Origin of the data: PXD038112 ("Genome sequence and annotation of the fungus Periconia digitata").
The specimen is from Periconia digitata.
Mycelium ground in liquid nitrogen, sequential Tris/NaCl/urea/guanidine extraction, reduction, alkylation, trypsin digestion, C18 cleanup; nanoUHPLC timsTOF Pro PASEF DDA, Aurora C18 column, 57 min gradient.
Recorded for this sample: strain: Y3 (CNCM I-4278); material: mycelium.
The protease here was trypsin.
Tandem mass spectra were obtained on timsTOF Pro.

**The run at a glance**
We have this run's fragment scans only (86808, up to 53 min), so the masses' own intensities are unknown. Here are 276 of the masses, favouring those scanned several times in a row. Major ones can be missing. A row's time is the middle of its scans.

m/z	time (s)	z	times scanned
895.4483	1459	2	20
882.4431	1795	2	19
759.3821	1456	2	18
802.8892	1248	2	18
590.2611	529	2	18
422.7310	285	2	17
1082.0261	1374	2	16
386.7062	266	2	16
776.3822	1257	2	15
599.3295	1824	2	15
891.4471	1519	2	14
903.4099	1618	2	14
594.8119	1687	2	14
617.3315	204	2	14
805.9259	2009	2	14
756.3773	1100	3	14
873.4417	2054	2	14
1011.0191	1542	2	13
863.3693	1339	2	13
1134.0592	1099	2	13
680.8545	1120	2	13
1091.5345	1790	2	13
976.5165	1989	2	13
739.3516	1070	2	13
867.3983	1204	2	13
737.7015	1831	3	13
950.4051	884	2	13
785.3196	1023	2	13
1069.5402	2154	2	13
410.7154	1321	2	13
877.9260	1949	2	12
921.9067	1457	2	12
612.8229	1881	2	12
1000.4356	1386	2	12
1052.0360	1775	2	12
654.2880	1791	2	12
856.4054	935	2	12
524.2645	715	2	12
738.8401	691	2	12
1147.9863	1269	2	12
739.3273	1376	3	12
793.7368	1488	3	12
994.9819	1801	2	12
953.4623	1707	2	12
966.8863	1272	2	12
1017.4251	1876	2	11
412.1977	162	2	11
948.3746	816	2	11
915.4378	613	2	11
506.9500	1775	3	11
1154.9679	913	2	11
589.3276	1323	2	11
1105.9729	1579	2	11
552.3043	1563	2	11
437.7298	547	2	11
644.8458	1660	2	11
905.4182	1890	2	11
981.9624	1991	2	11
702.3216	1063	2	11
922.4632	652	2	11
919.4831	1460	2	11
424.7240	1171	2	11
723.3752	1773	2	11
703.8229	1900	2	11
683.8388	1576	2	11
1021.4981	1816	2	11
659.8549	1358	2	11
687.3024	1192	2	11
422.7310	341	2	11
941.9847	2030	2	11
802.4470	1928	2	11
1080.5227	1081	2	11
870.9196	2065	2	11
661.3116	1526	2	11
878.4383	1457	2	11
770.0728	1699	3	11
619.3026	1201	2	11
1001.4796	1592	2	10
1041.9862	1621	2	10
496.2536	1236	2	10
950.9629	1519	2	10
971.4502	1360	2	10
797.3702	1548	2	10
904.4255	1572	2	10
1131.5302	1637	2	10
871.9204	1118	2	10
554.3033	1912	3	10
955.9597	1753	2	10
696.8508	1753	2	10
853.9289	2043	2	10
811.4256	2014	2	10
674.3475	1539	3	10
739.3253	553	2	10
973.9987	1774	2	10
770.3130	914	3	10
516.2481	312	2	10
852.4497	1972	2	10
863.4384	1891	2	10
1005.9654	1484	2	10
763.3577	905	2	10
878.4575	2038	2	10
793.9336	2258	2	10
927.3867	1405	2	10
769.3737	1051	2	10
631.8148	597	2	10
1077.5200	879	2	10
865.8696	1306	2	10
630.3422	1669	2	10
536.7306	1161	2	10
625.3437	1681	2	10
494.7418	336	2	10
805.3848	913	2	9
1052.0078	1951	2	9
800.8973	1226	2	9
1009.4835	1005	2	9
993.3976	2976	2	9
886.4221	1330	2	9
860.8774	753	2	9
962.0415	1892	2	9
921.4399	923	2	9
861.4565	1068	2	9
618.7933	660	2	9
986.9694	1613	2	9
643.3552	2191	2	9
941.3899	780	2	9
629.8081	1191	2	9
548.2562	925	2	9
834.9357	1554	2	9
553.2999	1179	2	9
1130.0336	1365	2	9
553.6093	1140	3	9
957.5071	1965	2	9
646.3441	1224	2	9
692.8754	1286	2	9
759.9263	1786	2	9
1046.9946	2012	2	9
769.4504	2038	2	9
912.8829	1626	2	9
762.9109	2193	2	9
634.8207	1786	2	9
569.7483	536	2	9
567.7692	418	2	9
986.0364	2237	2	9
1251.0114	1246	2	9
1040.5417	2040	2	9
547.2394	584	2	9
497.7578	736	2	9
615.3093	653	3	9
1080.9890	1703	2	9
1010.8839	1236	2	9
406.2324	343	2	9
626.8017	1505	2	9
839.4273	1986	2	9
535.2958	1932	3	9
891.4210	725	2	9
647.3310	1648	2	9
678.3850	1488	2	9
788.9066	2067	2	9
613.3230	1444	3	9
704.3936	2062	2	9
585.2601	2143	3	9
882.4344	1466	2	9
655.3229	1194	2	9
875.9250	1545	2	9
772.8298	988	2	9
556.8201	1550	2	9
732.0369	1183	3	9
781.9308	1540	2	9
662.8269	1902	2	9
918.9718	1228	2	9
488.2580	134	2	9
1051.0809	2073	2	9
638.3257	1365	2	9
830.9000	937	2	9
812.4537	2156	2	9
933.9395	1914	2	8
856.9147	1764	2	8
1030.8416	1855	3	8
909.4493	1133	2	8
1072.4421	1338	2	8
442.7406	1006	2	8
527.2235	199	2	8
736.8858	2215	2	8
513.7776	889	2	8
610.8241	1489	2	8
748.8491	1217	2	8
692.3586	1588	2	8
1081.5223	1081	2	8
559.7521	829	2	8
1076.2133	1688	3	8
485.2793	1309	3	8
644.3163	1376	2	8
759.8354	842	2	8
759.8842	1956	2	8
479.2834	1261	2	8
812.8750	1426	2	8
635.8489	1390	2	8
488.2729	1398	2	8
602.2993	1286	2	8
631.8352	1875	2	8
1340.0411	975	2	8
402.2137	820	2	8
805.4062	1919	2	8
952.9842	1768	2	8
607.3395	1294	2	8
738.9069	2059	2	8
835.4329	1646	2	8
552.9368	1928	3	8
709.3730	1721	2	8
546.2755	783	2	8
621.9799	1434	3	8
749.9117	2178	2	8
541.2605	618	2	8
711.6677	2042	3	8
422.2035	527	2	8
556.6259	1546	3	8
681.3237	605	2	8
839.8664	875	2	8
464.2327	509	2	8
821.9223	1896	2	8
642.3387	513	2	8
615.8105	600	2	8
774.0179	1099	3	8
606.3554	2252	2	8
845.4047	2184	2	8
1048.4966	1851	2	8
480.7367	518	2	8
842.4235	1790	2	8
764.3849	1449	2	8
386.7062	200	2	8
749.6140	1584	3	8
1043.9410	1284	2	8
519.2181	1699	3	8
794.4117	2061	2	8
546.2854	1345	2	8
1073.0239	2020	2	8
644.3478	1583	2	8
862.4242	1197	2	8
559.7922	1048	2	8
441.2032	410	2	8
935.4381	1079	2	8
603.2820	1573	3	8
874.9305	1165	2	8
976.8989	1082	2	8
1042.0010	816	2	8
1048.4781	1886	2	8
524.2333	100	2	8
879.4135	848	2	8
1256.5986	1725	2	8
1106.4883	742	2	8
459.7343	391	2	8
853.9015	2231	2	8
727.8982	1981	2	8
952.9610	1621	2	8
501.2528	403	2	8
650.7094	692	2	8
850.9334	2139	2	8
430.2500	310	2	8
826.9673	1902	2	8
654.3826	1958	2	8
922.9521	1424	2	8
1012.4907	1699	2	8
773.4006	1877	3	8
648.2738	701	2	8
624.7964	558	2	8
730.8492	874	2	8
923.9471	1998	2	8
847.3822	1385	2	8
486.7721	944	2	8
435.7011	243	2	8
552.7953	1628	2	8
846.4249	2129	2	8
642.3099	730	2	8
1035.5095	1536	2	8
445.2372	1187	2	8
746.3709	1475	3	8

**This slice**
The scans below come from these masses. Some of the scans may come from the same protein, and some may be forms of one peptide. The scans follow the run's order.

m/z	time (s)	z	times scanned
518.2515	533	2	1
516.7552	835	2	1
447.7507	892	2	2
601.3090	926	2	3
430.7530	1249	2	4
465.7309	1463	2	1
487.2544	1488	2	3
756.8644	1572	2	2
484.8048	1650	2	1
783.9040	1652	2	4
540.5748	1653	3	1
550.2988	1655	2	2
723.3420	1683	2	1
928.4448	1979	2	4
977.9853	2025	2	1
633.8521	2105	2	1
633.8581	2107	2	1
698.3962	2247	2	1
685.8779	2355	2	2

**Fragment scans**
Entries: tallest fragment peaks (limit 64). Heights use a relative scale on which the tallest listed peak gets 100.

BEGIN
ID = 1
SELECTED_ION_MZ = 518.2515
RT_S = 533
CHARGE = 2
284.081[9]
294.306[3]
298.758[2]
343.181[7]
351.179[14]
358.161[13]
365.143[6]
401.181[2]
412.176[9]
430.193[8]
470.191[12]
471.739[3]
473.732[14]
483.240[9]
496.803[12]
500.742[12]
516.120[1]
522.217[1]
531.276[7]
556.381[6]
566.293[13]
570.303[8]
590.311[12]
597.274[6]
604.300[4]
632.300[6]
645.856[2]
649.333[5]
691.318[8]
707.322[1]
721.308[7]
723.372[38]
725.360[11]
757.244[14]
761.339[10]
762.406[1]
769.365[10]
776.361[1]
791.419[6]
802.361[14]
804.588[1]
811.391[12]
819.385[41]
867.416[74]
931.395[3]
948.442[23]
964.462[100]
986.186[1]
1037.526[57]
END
Sequences that fit:
#1 APGSYGVEQK (0.50)
#2 other (0.50)
Source protein: Probable beta-glucosidase btgE (PDIGIT_LOCUS2107, A0A9W4U4W0), if the peptide is right
Ions assigned: {"365.143": "internal GSYG", "473.732": "y9-H2O++", "632.300": "b7", "723.372": "y6", "761.339": "b8", "867.416": "y8", "964.462": "y9"}

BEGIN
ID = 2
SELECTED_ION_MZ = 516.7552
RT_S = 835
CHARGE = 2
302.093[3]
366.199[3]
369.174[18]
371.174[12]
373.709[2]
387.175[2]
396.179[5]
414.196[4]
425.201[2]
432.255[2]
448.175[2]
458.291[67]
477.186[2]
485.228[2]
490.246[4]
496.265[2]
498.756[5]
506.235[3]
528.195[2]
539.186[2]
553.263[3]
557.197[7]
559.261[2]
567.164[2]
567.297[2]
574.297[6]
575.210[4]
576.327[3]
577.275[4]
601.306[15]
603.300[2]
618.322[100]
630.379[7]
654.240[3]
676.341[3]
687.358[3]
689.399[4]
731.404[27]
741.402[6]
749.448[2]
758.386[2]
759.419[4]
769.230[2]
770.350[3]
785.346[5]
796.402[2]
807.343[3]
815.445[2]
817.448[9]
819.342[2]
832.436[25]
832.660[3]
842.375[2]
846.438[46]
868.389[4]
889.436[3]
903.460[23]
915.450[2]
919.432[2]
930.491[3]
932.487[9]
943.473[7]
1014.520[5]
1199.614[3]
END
Sequences that fit:
#1 EGDIC(cam)PITK (0.99)
Source protein: Uncharacterized protein (PDIGIT_LOCUS3160, A0A9W4XFT3)
Ions assigned: {"302.093": "b3", "371.174": "internal IC(cam)P", "458.291": "y4", "557.197": "b5-H2O", "575.210": "b5", "601.306": "y5-NH3", "618.322": "y5", "654.240": "b6-H2O", "731.404": "y6", "785.346": "b7", "846.438": "y7", "868.389": "b8-H2O", "903.460": "y8"}

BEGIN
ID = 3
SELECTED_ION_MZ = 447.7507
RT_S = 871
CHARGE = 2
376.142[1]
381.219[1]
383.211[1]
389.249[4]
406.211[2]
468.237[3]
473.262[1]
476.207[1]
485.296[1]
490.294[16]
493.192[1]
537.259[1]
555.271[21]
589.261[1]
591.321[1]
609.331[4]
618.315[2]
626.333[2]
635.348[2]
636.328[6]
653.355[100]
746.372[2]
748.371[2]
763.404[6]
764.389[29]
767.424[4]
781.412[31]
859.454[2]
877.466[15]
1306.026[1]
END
Sequences that fit:
#1 LQYTTIR (0.99)
Source protein: Probable beta-glucosidase btgE (PDIGIT_LOCUS2107, A0A9W4U4W0)
Ions assigned: {"389.249": "y3", "490.294": "y4", "635.348": "y5-H2O", "636.328": "y5-NH3", "653.355": "y5", "763.404": "y6-H2O", "764.389": "y6-NH3", "781.412": "y6"}

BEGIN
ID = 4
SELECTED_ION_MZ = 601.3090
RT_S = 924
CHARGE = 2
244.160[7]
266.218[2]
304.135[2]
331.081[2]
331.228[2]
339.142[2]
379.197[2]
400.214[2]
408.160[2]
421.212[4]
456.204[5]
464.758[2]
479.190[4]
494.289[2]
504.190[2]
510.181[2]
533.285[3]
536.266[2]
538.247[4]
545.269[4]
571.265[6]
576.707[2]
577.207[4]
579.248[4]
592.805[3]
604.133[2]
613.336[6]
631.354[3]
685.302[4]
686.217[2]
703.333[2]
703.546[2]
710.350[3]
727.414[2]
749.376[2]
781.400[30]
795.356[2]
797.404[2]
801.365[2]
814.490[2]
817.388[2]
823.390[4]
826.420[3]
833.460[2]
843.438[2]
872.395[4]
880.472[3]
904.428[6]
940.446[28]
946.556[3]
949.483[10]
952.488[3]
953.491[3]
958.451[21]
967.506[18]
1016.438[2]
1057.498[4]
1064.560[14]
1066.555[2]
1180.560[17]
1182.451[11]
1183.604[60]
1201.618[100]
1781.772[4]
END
Sequences that fit:
#1 HPSVPLPDDPK (0.99)
Source protein: Uncharacterized protein (PDIGIT_LOCUS3160, A0A9W4XFT3)
Ions assigned: {"244.160": "y2", "304.135": "b3-H2O", "421.212": "b4", "456.204": "y4-H2O", "538.247": "internal PLPDD", "571.265": "y5", "592.805": "p-NH3++", "613.336": "b6-H2O", "631.354": "b6", "781.400": "y7", "843.438": "b8", "880.472": "y8", "940.446": "b9-H2O", "949.483": "y9-H2O", "958.451": "b9", "967.506": "y9", "1064.560": "y10", "1201.618": "p"}

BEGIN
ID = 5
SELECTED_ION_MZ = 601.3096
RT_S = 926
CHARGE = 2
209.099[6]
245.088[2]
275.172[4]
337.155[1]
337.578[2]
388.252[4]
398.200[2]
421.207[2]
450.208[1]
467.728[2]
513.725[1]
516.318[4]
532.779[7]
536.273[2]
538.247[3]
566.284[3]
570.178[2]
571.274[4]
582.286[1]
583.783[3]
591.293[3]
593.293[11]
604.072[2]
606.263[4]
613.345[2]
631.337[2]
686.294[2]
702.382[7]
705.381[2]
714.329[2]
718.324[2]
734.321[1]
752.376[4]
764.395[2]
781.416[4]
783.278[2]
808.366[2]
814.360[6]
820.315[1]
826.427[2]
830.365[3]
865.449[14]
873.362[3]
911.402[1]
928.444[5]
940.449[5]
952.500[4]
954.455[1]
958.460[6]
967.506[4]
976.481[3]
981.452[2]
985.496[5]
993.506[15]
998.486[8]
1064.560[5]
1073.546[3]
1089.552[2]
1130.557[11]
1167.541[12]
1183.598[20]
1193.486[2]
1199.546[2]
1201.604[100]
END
The same precursor as scan 4 and at about the same time. Shared peaks include that scan's b9, y5, y7, y9 and y10.
Sequences that fit:
#1 HPSVPLPDDPK (0.90)
Source protein: Uncharacterized protein (PDIGIT_LOCUS3160, A0A9W4XFT3)
Ions assigned: {"532.779": "y10++", "571.274": "y5", "613.345": "b6-H2O", "764.395": "y7-NH3", "781.416": "y7", "940.449": "b9-H2O", "958.460": "b9", "967.506": "y9", "1064.560": "y10"}

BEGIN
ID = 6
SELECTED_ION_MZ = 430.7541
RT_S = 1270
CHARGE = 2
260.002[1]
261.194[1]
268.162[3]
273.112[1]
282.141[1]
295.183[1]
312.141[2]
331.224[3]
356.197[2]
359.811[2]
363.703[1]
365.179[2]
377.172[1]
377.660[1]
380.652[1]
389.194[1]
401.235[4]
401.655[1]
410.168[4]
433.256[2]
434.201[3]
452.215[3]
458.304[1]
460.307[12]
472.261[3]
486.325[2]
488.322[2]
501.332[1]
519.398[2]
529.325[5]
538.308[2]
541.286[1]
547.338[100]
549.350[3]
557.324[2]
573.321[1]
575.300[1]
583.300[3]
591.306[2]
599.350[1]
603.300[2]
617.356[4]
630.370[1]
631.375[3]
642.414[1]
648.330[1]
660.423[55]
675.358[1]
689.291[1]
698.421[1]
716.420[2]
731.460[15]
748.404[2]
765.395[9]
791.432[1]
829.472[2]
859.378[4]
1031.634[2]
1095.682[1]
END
Sequences that fit:
#1 EAISSIIK (0.75)
#2 other (0.25)
Source protein: Probable beta-glucosidase btgE (PDIGIT_LOCUS2107, A0A9W4U4W0), if the peptide is right
Ions assigned: {"460.307": "y4", "529.325": "y5-H2O", "547.338": "y5", "583.300": "b6-H2O", "642.414": "y6-H2O", "660.423": "y6", "731.460": "y7"}

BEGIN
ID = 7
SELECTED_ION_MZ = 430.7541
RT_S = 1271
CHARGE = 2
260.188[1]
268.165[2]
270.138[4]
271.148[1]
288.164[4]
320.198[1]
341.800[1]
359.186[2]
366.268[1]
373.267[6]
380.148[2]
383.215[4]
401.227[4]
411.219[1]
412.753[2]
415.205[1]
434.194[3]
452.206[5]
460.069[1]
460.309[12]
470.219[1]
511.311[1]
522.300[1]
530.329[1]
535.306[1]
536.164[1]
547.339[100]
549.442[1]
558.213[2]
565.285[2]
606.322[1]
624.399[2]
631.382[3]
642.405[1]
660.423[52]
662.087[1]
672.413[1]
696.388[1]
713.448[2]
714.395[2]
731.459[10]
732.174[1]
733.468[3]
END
Sequences that fit:
#1 EAISSIIK (0.95)
Source protein: Probable beta-glucosidase btgE (PDIGIT_LOCUS2107, A0A9W4U4W0)
Ions assigned: {"359.186": "internal AISS", "460.309": "y4", "470.219": "b5-H2O", "547.339": "y5", "660.423": "y6", "696.388": "b7-H2O", "713.448": "y7-H2O", "714.395": "b7", "731.459": "y7"}

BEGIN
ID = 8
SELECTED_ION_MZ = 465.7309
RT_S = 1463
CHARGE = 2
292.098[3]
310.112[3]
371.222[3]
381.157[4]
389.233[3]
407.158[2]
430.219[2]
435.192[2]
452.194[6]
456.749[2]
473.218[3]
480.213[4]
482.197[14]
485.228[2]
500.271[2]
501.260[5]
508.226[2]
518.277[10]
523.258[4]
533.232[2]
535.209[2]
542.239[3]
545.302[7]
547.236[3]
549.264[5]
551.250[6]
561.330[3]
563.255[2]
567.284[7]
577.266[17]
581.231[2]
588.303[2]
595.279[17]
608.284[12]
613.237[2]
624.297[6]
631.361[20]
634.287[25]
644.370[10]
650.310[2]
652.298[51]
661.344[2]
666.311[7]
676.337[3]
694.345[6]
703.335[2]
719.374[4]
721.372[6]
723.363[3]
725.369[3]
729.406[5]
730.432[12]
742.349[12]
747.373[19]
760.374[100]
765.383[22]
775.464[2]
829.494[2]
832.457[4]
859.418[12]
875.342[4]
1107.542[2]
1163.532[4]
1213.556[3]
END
Sequences that fit:
#1 AVGDHATLF (0.99)
Source protein: Probable beta-glucosidase btgE (PDIGIT_LOCUS2107, A0A9W4U4W0)
Ions assigned: {"310.112": "internal GDH", "430.219": "y8++", "480.213": "b5", "523.258": "a6", "533.232": "b6-H2O", "551.250": "b6", "588.303": "y5", "634.287": "b7-H2O", "652.298": "b7", "703.335": "y6", "742.349": "y7-H2O", "747.373": "b8-H2O", "760.374": "y7", "765.383": "b8", "859.418": "y8"}

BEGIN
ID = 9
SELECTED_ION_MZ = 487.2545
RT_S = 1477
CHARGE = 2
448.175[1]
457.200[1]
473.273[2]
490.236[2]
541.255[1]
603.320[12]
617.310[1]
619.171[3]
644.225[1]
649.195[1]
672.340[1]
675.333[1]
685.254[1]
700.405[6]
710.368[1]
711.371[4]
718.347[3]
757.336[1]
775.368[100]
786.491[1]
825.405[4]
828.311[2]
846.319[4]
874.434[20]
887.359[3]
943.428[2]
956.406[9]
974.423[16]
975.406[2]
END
Sequences that fit:
#1 VVGDLWER (0.99)
Source protein: DNA-directed RNA polymerases I, II, and III subunit RPABC5 (PDIGIT_LOCUS13246, A0A9W4UTK1)
Ions assigned: {"490.236": "y3", "603.320": "y4", "718.347": "y5", "775.368": "y6", "874.434": "y7"}

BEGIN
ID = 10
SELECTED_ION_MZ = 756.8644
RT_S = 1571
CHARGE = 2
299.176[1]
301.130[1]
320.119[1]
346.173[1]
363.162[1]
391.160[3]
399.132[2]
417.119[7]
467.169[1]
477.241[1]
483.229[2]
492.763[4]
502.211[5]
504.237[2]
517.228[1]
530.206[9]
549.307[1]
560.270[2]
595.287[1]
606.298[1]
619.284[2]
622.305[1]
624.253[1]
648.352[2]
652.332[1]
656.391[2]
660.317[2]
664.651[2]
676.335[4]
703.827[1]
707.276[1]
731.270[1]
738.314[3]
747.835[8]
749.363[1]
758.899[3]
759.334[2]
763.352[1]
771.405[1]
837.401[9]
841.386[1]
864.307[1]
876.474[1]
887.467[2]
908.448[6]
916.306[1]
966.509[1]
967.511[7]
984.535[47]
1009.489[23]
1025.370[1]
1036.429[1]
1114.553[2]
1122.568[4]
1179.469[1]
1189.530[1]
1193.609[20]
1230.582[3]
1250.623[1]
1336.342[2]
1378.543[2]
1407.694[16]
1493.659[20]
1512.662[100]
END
Sequences that fit:
#1 FDGAITASGAGEFAAK (0.90)
Source protein: Probable beta-glucosidase btgE (PDIGIT_LOCUS2107, A0A9W4U4W0)
Ions assigned: {"320.119": "b3", "363.162": "a4", "391.160": "b4", "504.237": "b5", "622.305": "y6", "676.335": "b7", "763.352": "b8", "837.401": "y9", "908.448": "y10", "1009.489": "y11", "1122.568": "y12", "1193.609": "y13", "1250.623": "y14"}

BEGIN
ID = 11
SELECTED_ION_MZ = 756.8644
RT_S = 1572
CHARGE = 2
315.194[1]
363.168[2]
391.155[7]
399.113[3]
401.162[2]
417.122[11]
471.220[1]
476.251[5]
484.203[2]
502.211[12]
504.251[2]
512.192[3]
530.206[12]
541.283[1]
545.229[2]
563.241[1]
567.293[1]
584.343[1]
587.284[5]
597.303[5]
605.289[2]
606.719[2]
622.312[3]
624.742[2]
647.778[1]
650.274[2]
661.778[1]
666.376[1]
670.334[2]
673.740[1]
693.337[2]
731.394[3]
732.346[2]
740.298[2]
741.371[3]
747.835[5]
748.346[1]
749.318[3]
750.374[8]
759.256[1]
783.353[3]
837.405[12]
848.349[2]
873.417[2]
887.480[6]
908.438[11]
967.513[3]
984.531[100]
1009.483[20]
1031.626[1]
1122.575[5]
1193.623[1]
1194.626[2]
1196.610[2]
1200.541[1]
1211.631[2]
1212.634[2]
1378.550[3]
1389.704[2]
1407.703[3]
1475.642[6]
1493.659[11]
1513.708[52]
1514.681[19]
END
The same precursor as scan 10 and at about the same time. Recurring here: that scan's b4, y6, y9, y10, y11, y12 and y13.
Sequences that fit:
#1 FDGAITASGAGEFAAK (0.90)
Source protein: Probable beta-glucosidase btgE (PDIGIT_LOCUS2107, A0A9W4U4W0)
Ions assigned: {"391.155": "b4", "476.251": "a5", "504.251": "b5", "587.284": "b6-H2O", "597.303": "y13++", "605.289": "b6", "622.312": "y6", "748.346": "p-NH3++", "750.374": "y8", "837.405": "y9", "873.417": "b10-H2O", "908.438": "y10", "1009.483": "y11", "1122.575": "y12", "1193.623": "y13", "1194.626": "y13 13C"}

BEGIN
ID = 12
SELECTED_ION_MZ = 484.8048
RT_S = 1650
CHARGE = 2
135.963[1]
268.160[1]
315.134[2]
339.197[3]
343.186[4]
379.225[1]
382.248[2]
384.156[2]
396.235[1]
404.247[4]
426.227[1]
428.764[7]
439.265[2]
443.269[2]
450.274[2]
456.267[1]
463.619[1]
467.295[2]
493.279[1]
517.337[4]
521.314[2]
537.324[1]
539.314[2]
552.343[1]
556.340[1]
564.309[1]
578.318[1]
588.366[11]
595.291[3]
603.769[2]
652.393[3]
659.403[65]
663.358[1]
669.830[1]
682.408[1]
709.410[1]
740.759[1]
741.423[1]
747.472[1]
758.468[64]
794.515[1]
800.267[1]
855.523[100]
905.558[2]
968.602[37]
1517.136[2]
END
Sequences that fit:
#1 IPVAAISLGK (0.99)
Source protein: Uncharacterized protein (PDIGIT_LOCUS9325, A0A9W4UGT2)
Ions assigned: {"339.197": "internal PVAA", "404.247": "y4", "539.314": "internal PVAAIS", "588.366": "y6", "652.393": "b7", "659.403": "y7", "747.472": "b8-H2O", "758.468": "y8", "855.523": "y9", "968.602": "p"}

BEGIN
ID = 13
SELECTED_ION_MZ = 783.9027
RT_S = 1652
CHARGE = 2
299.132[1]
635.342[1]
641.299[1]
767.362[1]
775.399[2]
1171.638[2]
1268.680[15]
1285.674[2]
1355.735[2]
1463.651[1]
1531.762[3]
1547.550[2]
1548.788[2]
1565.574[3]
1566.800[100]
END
Sequences that fit:
#1 GPGSPGANEQLDAIIK (0.60)
#2 other (0.40)
Source protein: Probable beta-glucosidase btgE (PDIGIT_LOCUS2107, A0A9W4U4W0), if the peptide is right
Ions assigned: {"299.132": "b4", "775.399": "p-NH3++", "1171.638": "y11", "1268.680": "y12", "1355.735": "y13"}

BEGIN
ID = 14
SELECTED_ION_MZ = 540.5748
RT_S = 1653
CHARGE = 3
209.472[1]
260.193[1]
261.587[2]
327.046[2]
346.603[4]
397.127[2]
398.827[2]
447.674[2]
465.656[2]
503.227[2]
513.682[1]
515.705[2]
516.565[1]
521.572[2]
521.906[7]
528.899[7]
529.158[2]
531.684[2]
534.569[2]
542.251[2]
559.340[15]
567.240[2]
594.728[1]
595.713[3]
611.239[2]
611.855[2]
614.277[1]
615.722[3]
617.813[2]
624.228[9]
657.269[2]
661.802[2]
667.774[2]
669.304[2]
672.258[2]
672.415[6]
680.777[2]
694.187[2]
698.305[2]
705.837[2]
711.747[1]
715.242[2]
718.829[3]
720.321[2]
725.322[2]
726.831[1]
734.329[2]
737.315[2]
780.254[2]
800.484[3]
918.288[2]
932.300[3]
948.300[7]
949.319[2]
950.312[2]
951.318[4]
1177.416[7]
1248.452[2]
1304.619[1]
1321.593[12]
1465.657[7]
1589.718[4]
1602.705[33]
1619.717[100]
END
Sequences that fit:
#1 GPGSPGANEQLDAIIK with an iron(III) ion in place of three protons (+52.911 Da); the site is not settled (0.40)
#2 other (0.60)
Source protein: Probable beta-glucosidase btgE (PDIGIT_LOCUS2107, A0A9W4U4W0), if the peptide is right
Ions assigned: {"260.193": "y2", "521.572": "y15+++", "534.569": "p-H2O+++", "559.340": "y5", "800.484": "y7", "948.300": "b10", "1321.593": "y12", "1465.657": "y14", "1619.717": "p"}

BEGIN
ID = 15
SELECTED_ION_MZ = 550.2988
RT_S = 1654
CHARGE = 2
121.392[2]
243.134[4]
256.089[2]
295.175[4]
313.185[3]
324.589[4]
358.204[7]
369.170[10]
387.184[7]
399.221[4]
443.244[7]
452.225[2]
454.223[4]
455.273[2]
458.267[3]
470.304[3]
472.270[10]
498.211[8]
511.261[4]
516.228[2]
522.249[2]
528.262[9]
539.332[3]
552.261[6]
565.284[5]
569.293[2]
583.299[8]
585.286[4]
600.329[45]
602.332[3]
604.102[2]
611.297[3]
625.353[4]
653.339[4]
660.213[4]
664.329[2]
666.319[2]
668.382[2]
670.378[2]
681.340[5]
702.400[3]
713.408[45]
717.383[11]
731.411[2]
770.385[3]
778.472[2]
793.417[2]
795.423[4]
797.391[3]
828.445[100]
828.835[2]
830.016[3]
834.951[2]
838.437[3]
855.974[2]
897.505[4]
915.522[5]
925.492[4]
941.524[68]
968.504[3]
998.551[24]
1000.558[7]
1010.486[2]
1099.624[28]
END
Sequences that fit:
#1 TGLDLEINPK (0.99)
Source protein: Uncharacterized protein (PDIGIT_LOCUS9325, A0A9W4UGT2)
Ions assigned: {"243.134": "internal LE", "358.204": "y3", "369.170": "b4-H2O", "387.184": "b4", "399.221": "internal GLDL", "454.223": "internal EINP", "583.299": "y5-NH3", "600.329": "y5", "611.297": "b6-H2O", "713.408": "y6", "828.445": "y7", "838.437": "b8-H2O", "941.524": "y8", "998.551": "y9"}

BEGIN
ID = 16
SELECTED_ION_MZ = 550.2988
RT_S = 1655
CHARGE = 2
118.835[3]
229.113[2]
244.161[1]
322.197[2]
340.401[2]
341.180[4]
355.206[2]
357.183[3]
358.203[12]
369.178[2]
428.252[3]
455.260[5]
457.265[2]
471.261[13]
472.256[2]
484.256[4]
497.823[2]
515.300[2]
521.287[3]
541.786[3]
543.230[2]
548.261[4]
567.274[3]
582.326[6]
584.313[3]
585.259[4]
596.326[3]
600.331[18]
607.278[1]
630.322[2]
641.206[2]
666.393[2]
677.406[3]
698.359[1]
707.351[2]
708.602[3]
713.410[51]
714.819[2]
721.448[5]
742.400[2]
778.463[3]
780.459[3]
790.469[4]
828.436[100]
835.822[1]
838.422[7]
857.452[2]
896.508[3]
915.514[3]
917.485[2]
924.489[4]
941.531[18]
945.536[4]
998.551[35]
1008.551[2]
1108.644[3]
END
The same precursor as scan 15 and at about the same time. Shared peaks include scan 15's y3, y5, y6, y7, y8 and y9.
Sequences that fit:
#1 TGLDLEINPK (0.99)
Source protein: Uncharacterized protein (PDIGIT_LOCUS9325, A0A9W4UGT2)
Ions assigned: {"244.161": "y2", "341.180": "y3-NH3", "358.203": "y3", "369.178": "b4-H2O", "471.261": "y8++", "541.786": "p-NH3++", "582.326": "y5-H2O", "600.331": "y5", "713.410": "y6", "742.400": "b7", "828.436": "y7", "838.422": "b8-H2O", "924.489": "y8-NH3", "941.531": "y8", "998.551": "y9"}

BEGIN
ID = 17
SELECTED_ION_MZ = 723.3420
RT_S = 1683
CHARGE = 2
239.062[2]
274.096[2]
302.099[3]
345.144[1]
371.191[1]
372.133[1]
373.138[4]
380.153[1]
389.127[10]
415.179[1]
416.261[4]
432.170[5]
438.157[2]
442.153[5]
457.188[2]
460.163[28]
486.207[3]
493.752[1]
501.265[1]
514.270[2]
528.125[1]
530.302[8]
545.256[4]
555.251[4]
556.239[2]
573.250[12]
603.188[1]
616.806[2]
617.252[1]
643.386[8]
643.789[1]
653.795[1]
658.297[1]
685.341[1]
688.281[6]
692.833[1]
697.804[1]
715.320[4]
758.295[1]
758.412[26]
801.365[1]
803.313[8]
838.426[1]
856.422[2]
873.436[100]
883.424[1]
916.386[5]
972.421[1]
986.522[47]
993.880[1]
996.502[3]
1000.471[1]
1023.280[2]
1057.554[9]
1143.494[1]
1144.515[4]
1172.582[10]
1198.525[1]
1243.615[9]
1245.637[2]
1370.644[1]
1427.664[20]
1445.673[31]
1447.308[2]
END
Sequences that fit:
#1 SDADAIDDLNLQR (0.99)
Source protein: DNA-directed RNA polymerases I, II, and III subunit RPABC5 (PDIGIT_LOCUS13246, A0A9W4UTK1)
Ions assigned: {"302.099": "internal DAD", "371.191": "y6-NH3++", "389.127": "b4", "415.179": "internal DAID", "416.261": "y3", "432.170": "a5", "442.153": "b5-H2O", "460.163": "b5", "530.302": "y4", "545.256": "a6", "573.250": "b6", "643.386": "y5", "688.281": "b7", "758.412": "y6", "803.313": "b8", "856.422": "y7-NH3", "873.436": "y7", "916.386": "b9", "986.522": "y8", "1057.554": "y9", "1143.494": "b11", "1172.582": "y10", "1243.615": "y11", "1445.673": "p"}

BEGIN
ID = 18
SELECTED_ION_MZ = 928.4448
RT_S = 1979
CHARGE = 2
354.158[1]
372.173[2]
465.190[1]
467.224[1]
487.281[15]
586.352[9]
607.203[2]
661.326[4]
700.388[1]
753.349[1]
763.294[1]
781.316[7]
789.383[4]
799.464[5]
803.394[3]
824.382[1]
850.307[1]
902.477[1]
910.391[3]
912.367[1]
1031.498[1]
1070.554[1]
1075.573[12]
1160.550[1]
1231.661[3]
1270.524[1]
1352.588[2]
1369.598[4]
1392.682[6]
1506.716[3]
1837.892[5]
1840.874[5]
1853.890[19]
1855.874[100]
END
Sequences that fit:
#1 YSVDC(cam)GVFENVVPAATK (0.99)
Source protein: Probable beta-glucosidase btgE (PDIGIT_LOCUS2107, A0A9W4U4W0)
Ions assigned: {"465.190": "b4", "487.281": "y5", "586.352": "y6", "763.294": "b7-H2O", "781.316": "b7", "799.464": "y8", "803.394": "y15++", "1075.573": "y10", "1231.661": "y12", "1270.524": "b11", "1352.588": "b12-NH3", "1369.598": "b12", "1506.716": "y14", "1855.874": "p"}

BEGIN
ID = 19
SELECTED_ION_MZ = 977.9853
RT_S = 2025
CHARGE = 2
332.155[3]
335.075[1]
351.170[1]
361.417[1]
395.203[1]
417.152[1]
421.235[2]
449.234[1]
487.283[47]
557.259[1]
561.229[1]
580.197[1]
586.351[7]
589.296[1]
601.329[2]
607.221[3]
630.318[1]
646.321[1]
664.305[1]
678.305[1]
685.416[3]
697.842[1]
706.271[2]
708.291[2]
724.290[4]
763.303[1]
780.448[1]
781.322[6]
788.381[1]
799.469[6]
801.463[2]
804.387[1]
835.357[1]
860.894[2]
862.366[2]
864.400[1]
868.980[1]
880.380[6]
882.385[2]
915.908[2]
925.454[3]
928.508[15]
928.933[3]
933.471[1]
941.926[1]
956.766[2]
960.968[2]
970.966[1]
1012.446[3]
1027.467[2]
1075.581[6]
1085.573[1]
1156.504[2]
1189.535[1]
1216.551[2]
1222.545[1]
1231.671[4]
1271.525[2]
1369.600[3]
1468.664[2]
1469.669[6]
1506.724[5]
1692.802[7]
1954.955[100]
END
Compared with scan 18, this peptide measures about 99.08 Da heavier. Recurring here: that scan's y5, y6, y8, y10, y12 and y14. Shifted by that mass: that scan's b7 to 880.380 (b8 here), b11 to 1369.600 (b12 here), b12 to 1468.664 (b13 here).
Sequences that fit:
#1 VYSVDC(cam)GVFENVVPAATK (0.99)
Source protein: Probable beta-glucosidase btgE (PDIGIT_LOCUS2107, A0A9W4U4W0)
Ions assigned: {"332.155": "b3-H2O", "449.234": "b4", "487.283": "y5", "586.351": "y6", "685.416": "y7", "706.271": "b6-H2O", "724.290": "b6", "763.303": "b7-H2O", "781.322": "b7", "799.469": "y8", "862.366": "b8-H2O", "880.380": "b8", "928.508": "y9", "1027.467": "b9", "1075.581": "y10", "1156.504": "b10", "1231.671": "y12", "1369.600": "b12", "1468.664": "b13", "1506.724": "y14", "1692.802": "y16", "1954.955": "p"}

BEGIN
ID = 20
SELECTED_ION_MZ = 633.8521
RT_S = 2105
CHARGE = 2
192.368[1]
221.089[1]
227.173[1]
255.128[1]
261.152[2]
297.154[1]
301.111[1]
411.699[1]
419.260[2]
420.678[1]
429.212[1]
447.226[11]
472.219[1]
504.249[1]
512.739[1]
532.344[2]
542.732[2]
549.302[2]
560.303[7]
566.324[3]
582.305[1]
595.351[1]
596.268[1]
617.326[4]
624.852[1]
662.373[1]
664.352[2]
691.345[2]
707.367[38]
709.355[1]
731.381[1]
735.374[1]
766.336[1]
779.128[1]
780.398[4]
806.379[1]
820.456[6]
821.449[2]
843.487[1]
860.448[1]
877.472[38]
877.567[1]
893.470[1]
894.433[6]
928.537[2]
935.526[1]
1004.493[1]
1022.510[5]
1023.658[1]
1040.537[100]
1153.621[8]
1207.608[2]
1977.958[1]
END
Sequences that fit:
#1 IIYGIFLDANK (0.99)
Source protein: Probable beta-glucosidase btgE (PDIGIT_LOCUS2107, A0A9W4U4W0)
Ions assigned: {"221.089": "internal YG", "227.173": "b2", "261.152": "y2", "301.111": "internal DAN", "429.212": "y4-H2O", "447.226": "y4", "560.303": "y5", "624.852": "p-H2O++", "707.367": "y6", "820.456": "y7", "860.448": "y8-NH3", "877.472": "y8", "935.526": "b8", "1040.537": "y9", "1153.621": "y10"}

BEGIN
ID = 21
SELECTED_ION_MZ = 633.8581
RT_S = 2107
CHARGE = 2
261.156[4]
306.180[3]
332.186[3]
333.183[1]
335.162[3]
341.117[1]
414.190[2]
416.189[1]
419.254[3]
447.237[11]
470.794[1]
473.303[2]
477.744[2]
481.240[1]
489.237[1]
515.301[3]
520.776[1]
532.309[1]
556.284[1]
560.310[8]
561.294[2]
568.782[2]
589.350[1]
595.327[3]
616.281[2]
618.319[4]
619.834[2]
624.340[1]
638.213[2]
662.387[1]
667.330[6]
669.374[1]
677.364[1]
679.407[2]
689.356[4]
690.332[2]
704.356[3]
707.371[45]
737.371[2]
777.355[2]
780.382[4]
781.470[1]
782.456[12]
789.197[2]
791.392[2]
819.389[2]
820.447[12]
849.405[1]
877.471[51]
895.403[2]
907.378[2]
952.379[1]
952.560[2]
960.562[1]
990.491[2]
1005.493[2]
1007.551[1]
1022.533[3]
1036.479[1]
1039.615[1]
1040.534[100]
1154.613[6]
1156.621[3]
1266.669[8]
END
Same precursor as scan 20 and at about the same time. The peaks in common include that scan's y2, y5, y6, y7, y8 and y9.
Sequences that fit:
#1 IIYGIFLDANK (0.99)
Source protein: Probable beta-glucosidase btgE (PDIGIT_LOCUS2107, A0A9W4U4W0)
Ions assigned: {"261.156": "y2", "481.240": "internal YGIF", "520.776": "y9++", "560.310": "y5", "689.356": "y6-H2O", "690.332": "y6-NH3", "707.371": "y6", "820.447": "y7", "877.471": "y8", "1022.533": "y9-H2O", "1040.534": "y9"}

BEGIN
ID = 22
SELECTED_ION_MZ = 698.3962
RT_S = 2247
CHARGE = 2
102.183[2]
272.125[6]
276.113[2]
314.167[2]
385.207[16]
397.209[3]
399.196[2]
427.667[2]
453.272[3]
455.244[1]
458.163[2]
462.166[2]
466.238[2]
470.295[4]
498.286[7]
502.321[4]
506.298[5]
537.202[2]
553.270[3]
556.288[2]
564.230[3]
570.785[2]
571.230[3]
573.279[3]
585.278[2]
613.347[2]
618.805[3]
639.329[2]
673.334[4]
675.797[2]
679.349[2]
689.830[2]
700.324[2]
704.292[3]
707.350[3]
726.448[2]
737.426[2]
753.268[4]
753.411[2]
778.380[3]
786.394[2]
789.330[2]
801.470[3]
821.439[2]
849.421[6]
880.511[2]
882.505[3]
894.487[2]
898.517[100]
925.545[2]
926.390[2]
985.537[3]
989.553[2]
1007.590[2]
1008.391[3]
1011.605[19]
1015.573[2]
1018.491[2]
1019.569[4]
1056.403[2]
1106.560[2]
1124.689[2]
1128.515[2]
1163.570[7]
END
Sequences that fit:
#1 AAEILPGIELIEK (0.99)
Source protein: Uncharacterized protein (PDIGIT_LOCUS9325, A0A9W4UGT2)
Ions assigned: {"272.125": "b3", "385.207": "b4", "397.209": "internal PGIE", "453.272": "internal EILP", "470.295": "a5", "498.286": "b5", "502.321": "y4", "506.298": "y9++", "613.347": "y5-H2O", "726.448": "y6-H2O", "801.470": "y7", "880.511": "y8-H2O", "894.487": "b9", "898.517": "y8", "989.553": "b10-H2O", "1007.590": "b10", "1011.605": "y9", "1124.689": "y10"}

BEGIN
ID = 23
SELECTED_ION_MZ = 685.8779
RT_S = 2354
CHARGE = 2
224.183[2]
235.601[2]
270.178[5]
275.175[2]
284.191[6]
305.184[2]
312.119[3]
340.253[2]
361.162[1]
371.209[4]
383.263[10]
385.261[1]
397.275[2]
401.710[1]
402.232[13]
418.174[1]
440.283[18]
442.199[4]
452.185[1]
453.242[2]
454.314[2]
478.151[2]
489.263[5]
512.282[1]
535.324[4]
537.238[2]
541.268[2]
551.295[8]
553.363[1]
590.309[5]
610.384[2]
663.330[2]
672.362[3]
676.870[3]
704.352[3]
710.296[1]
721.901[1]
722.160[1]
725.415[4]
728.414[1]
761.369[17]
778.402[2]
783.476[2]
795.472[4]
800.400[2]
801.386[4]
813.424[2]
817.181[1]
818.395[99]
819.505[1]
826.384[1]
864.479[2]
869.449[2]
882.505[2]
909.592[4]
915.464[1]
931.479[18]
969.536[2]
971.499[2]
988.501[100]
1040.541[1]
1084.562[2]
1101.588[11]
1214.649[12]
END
Sequences that fit:
#1 VLGIGLEASIADGR (0.75)
#2 other (0.25)
Source protein: Uncharacterized protein (PDIGIT_LOCUS9325, A0A9W4UGT2), if the peptide is right
Ions assigned: {"270.178": "b3", "383.263": "b4", "440.283": "b5", "551.295": "y11++", "553.363": "b6", "676.870": "p-H2O++", "818.395": "y8", "931.479": "y9", "988.501": "y10", "1084.562": "y11-NH3", "1101.588": "y11"}

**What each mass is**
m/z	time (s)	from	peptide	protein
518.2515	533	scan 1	APGSYGVEQK (only a guess)	Probable beta-glucosidase btgE (A0A9W4U4W0), if the peptide is right
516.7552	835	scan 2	EGDIC(cam)PITK	Uncharacterized protein (A0A9W4XFT3)
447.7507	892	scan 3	LQYTTIR	Probable beta-glucosidase btgE (A0A9W4U4W0)
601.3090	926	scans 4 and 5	HPSVPLPDDPK	Uncharacterized protein (A0A9W4XFT3)
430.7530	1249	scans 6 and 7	EAISSIIK	Probable beta-glucosidase btgE (A0A9W4U4W0)
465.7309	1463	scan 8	AVGDHATLF	Probable beta-glucosidase btgE (A0A9W4U4W0)
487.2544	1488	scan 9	VVGDLWER	DNA-directed RNA polymerases I, II, and III subunit RPABC5 (A0A9W4UTK1)
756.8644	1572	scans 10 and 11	FDGAITASGAGEFAAK	Probable beta-glucosidase btgE (A0A9W4U4W0)
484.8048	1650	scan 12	IPVAAISLGK	Uncharacterized protein (A0A9W4UGT2)
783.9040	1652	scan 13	GPGSPGANEQLDAIIK (uncertain)	Probable beta-glucosidase btgE (A0A9W4U4W0), if the peptide is right
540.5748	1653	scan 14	GPGSPGANEQLDAIIK plus an iron(III) ion in place of three protons (+52.911 Da), site not determined (only a guess)	Probable beta-glucosidase btgE (A0A9W4U4W0), if the peptide is right
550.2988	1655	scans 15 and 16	TGLDLEINPK	Uncharacterized protein (A0A9W4UGT2)
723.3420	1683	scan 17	SDADAIDDLNLQR	DNA-directed RNA polymerases I, II, and III subunit RPABC5 (A0A9W4UTK1)
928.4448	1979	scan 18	YSVDC(cam)GVFENVVPAATK	Probable beta-glucosidase btgE (A0A9W4U4W0)
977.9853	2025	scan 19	VYSVDC(cam)GVFENVVPAATK	Probable beta-glucosidase btgE (A0A9W4U4W0)
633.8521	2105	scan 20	IIYGIFLDANK	Probable beta-glucosidase btgE (A0A9W4U4W0)
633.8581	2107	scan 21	IIYGIFLDANK	Probable beta-glucosidase btgE (A0A9W4U4W0)
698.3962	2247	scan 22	AAEILPGIELIEK	Uncharacterized protein (A0A9W4UGT2)
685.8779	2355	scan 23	VLGIGLEASIADGR (uncertain)	Uncharacterized protein (A0A9W4UGT2), if the peptide is right

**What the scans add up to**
- Scans 2, 4 and 5: 2 peptides of Uncharacterized protein (PDIGIT_LOCUS3160, A0A9W4XFT3). These scans cover residues 49-59 and 108-116 of its 151 residues.
- Scans 3, 7, 8, 10, 11, 18, 19, 20 and 21: 7 peptides of Probable beta-glucosidase btgE (PDIGIT_LOCUS2107, A0A9W4U4W0). These scans cover residues 205-229, 234-244, 340-355 and 398-414 of its 439 residues. Scans 1, 6, 13 and 14 may belong here too.
- Scans 9 and 17: 2 peptides of DNA-directed RNA polymerases I, II, and III subunit RPABC5 (PDIGIT_LOCUS13246, A0A9W4UTK1). These scans cover residues 13-20 and 30-42 of its 87 residues.
- Scans 12, 15, 16 and 22: 3 peptides of Uncharacterized protein (PDIGIT_LOCUS9325, A0A9W4UGT2). These scans cover residues 238-250, 274-283 and 343-352 of its 1033 residues. Scan 23 may belong here too.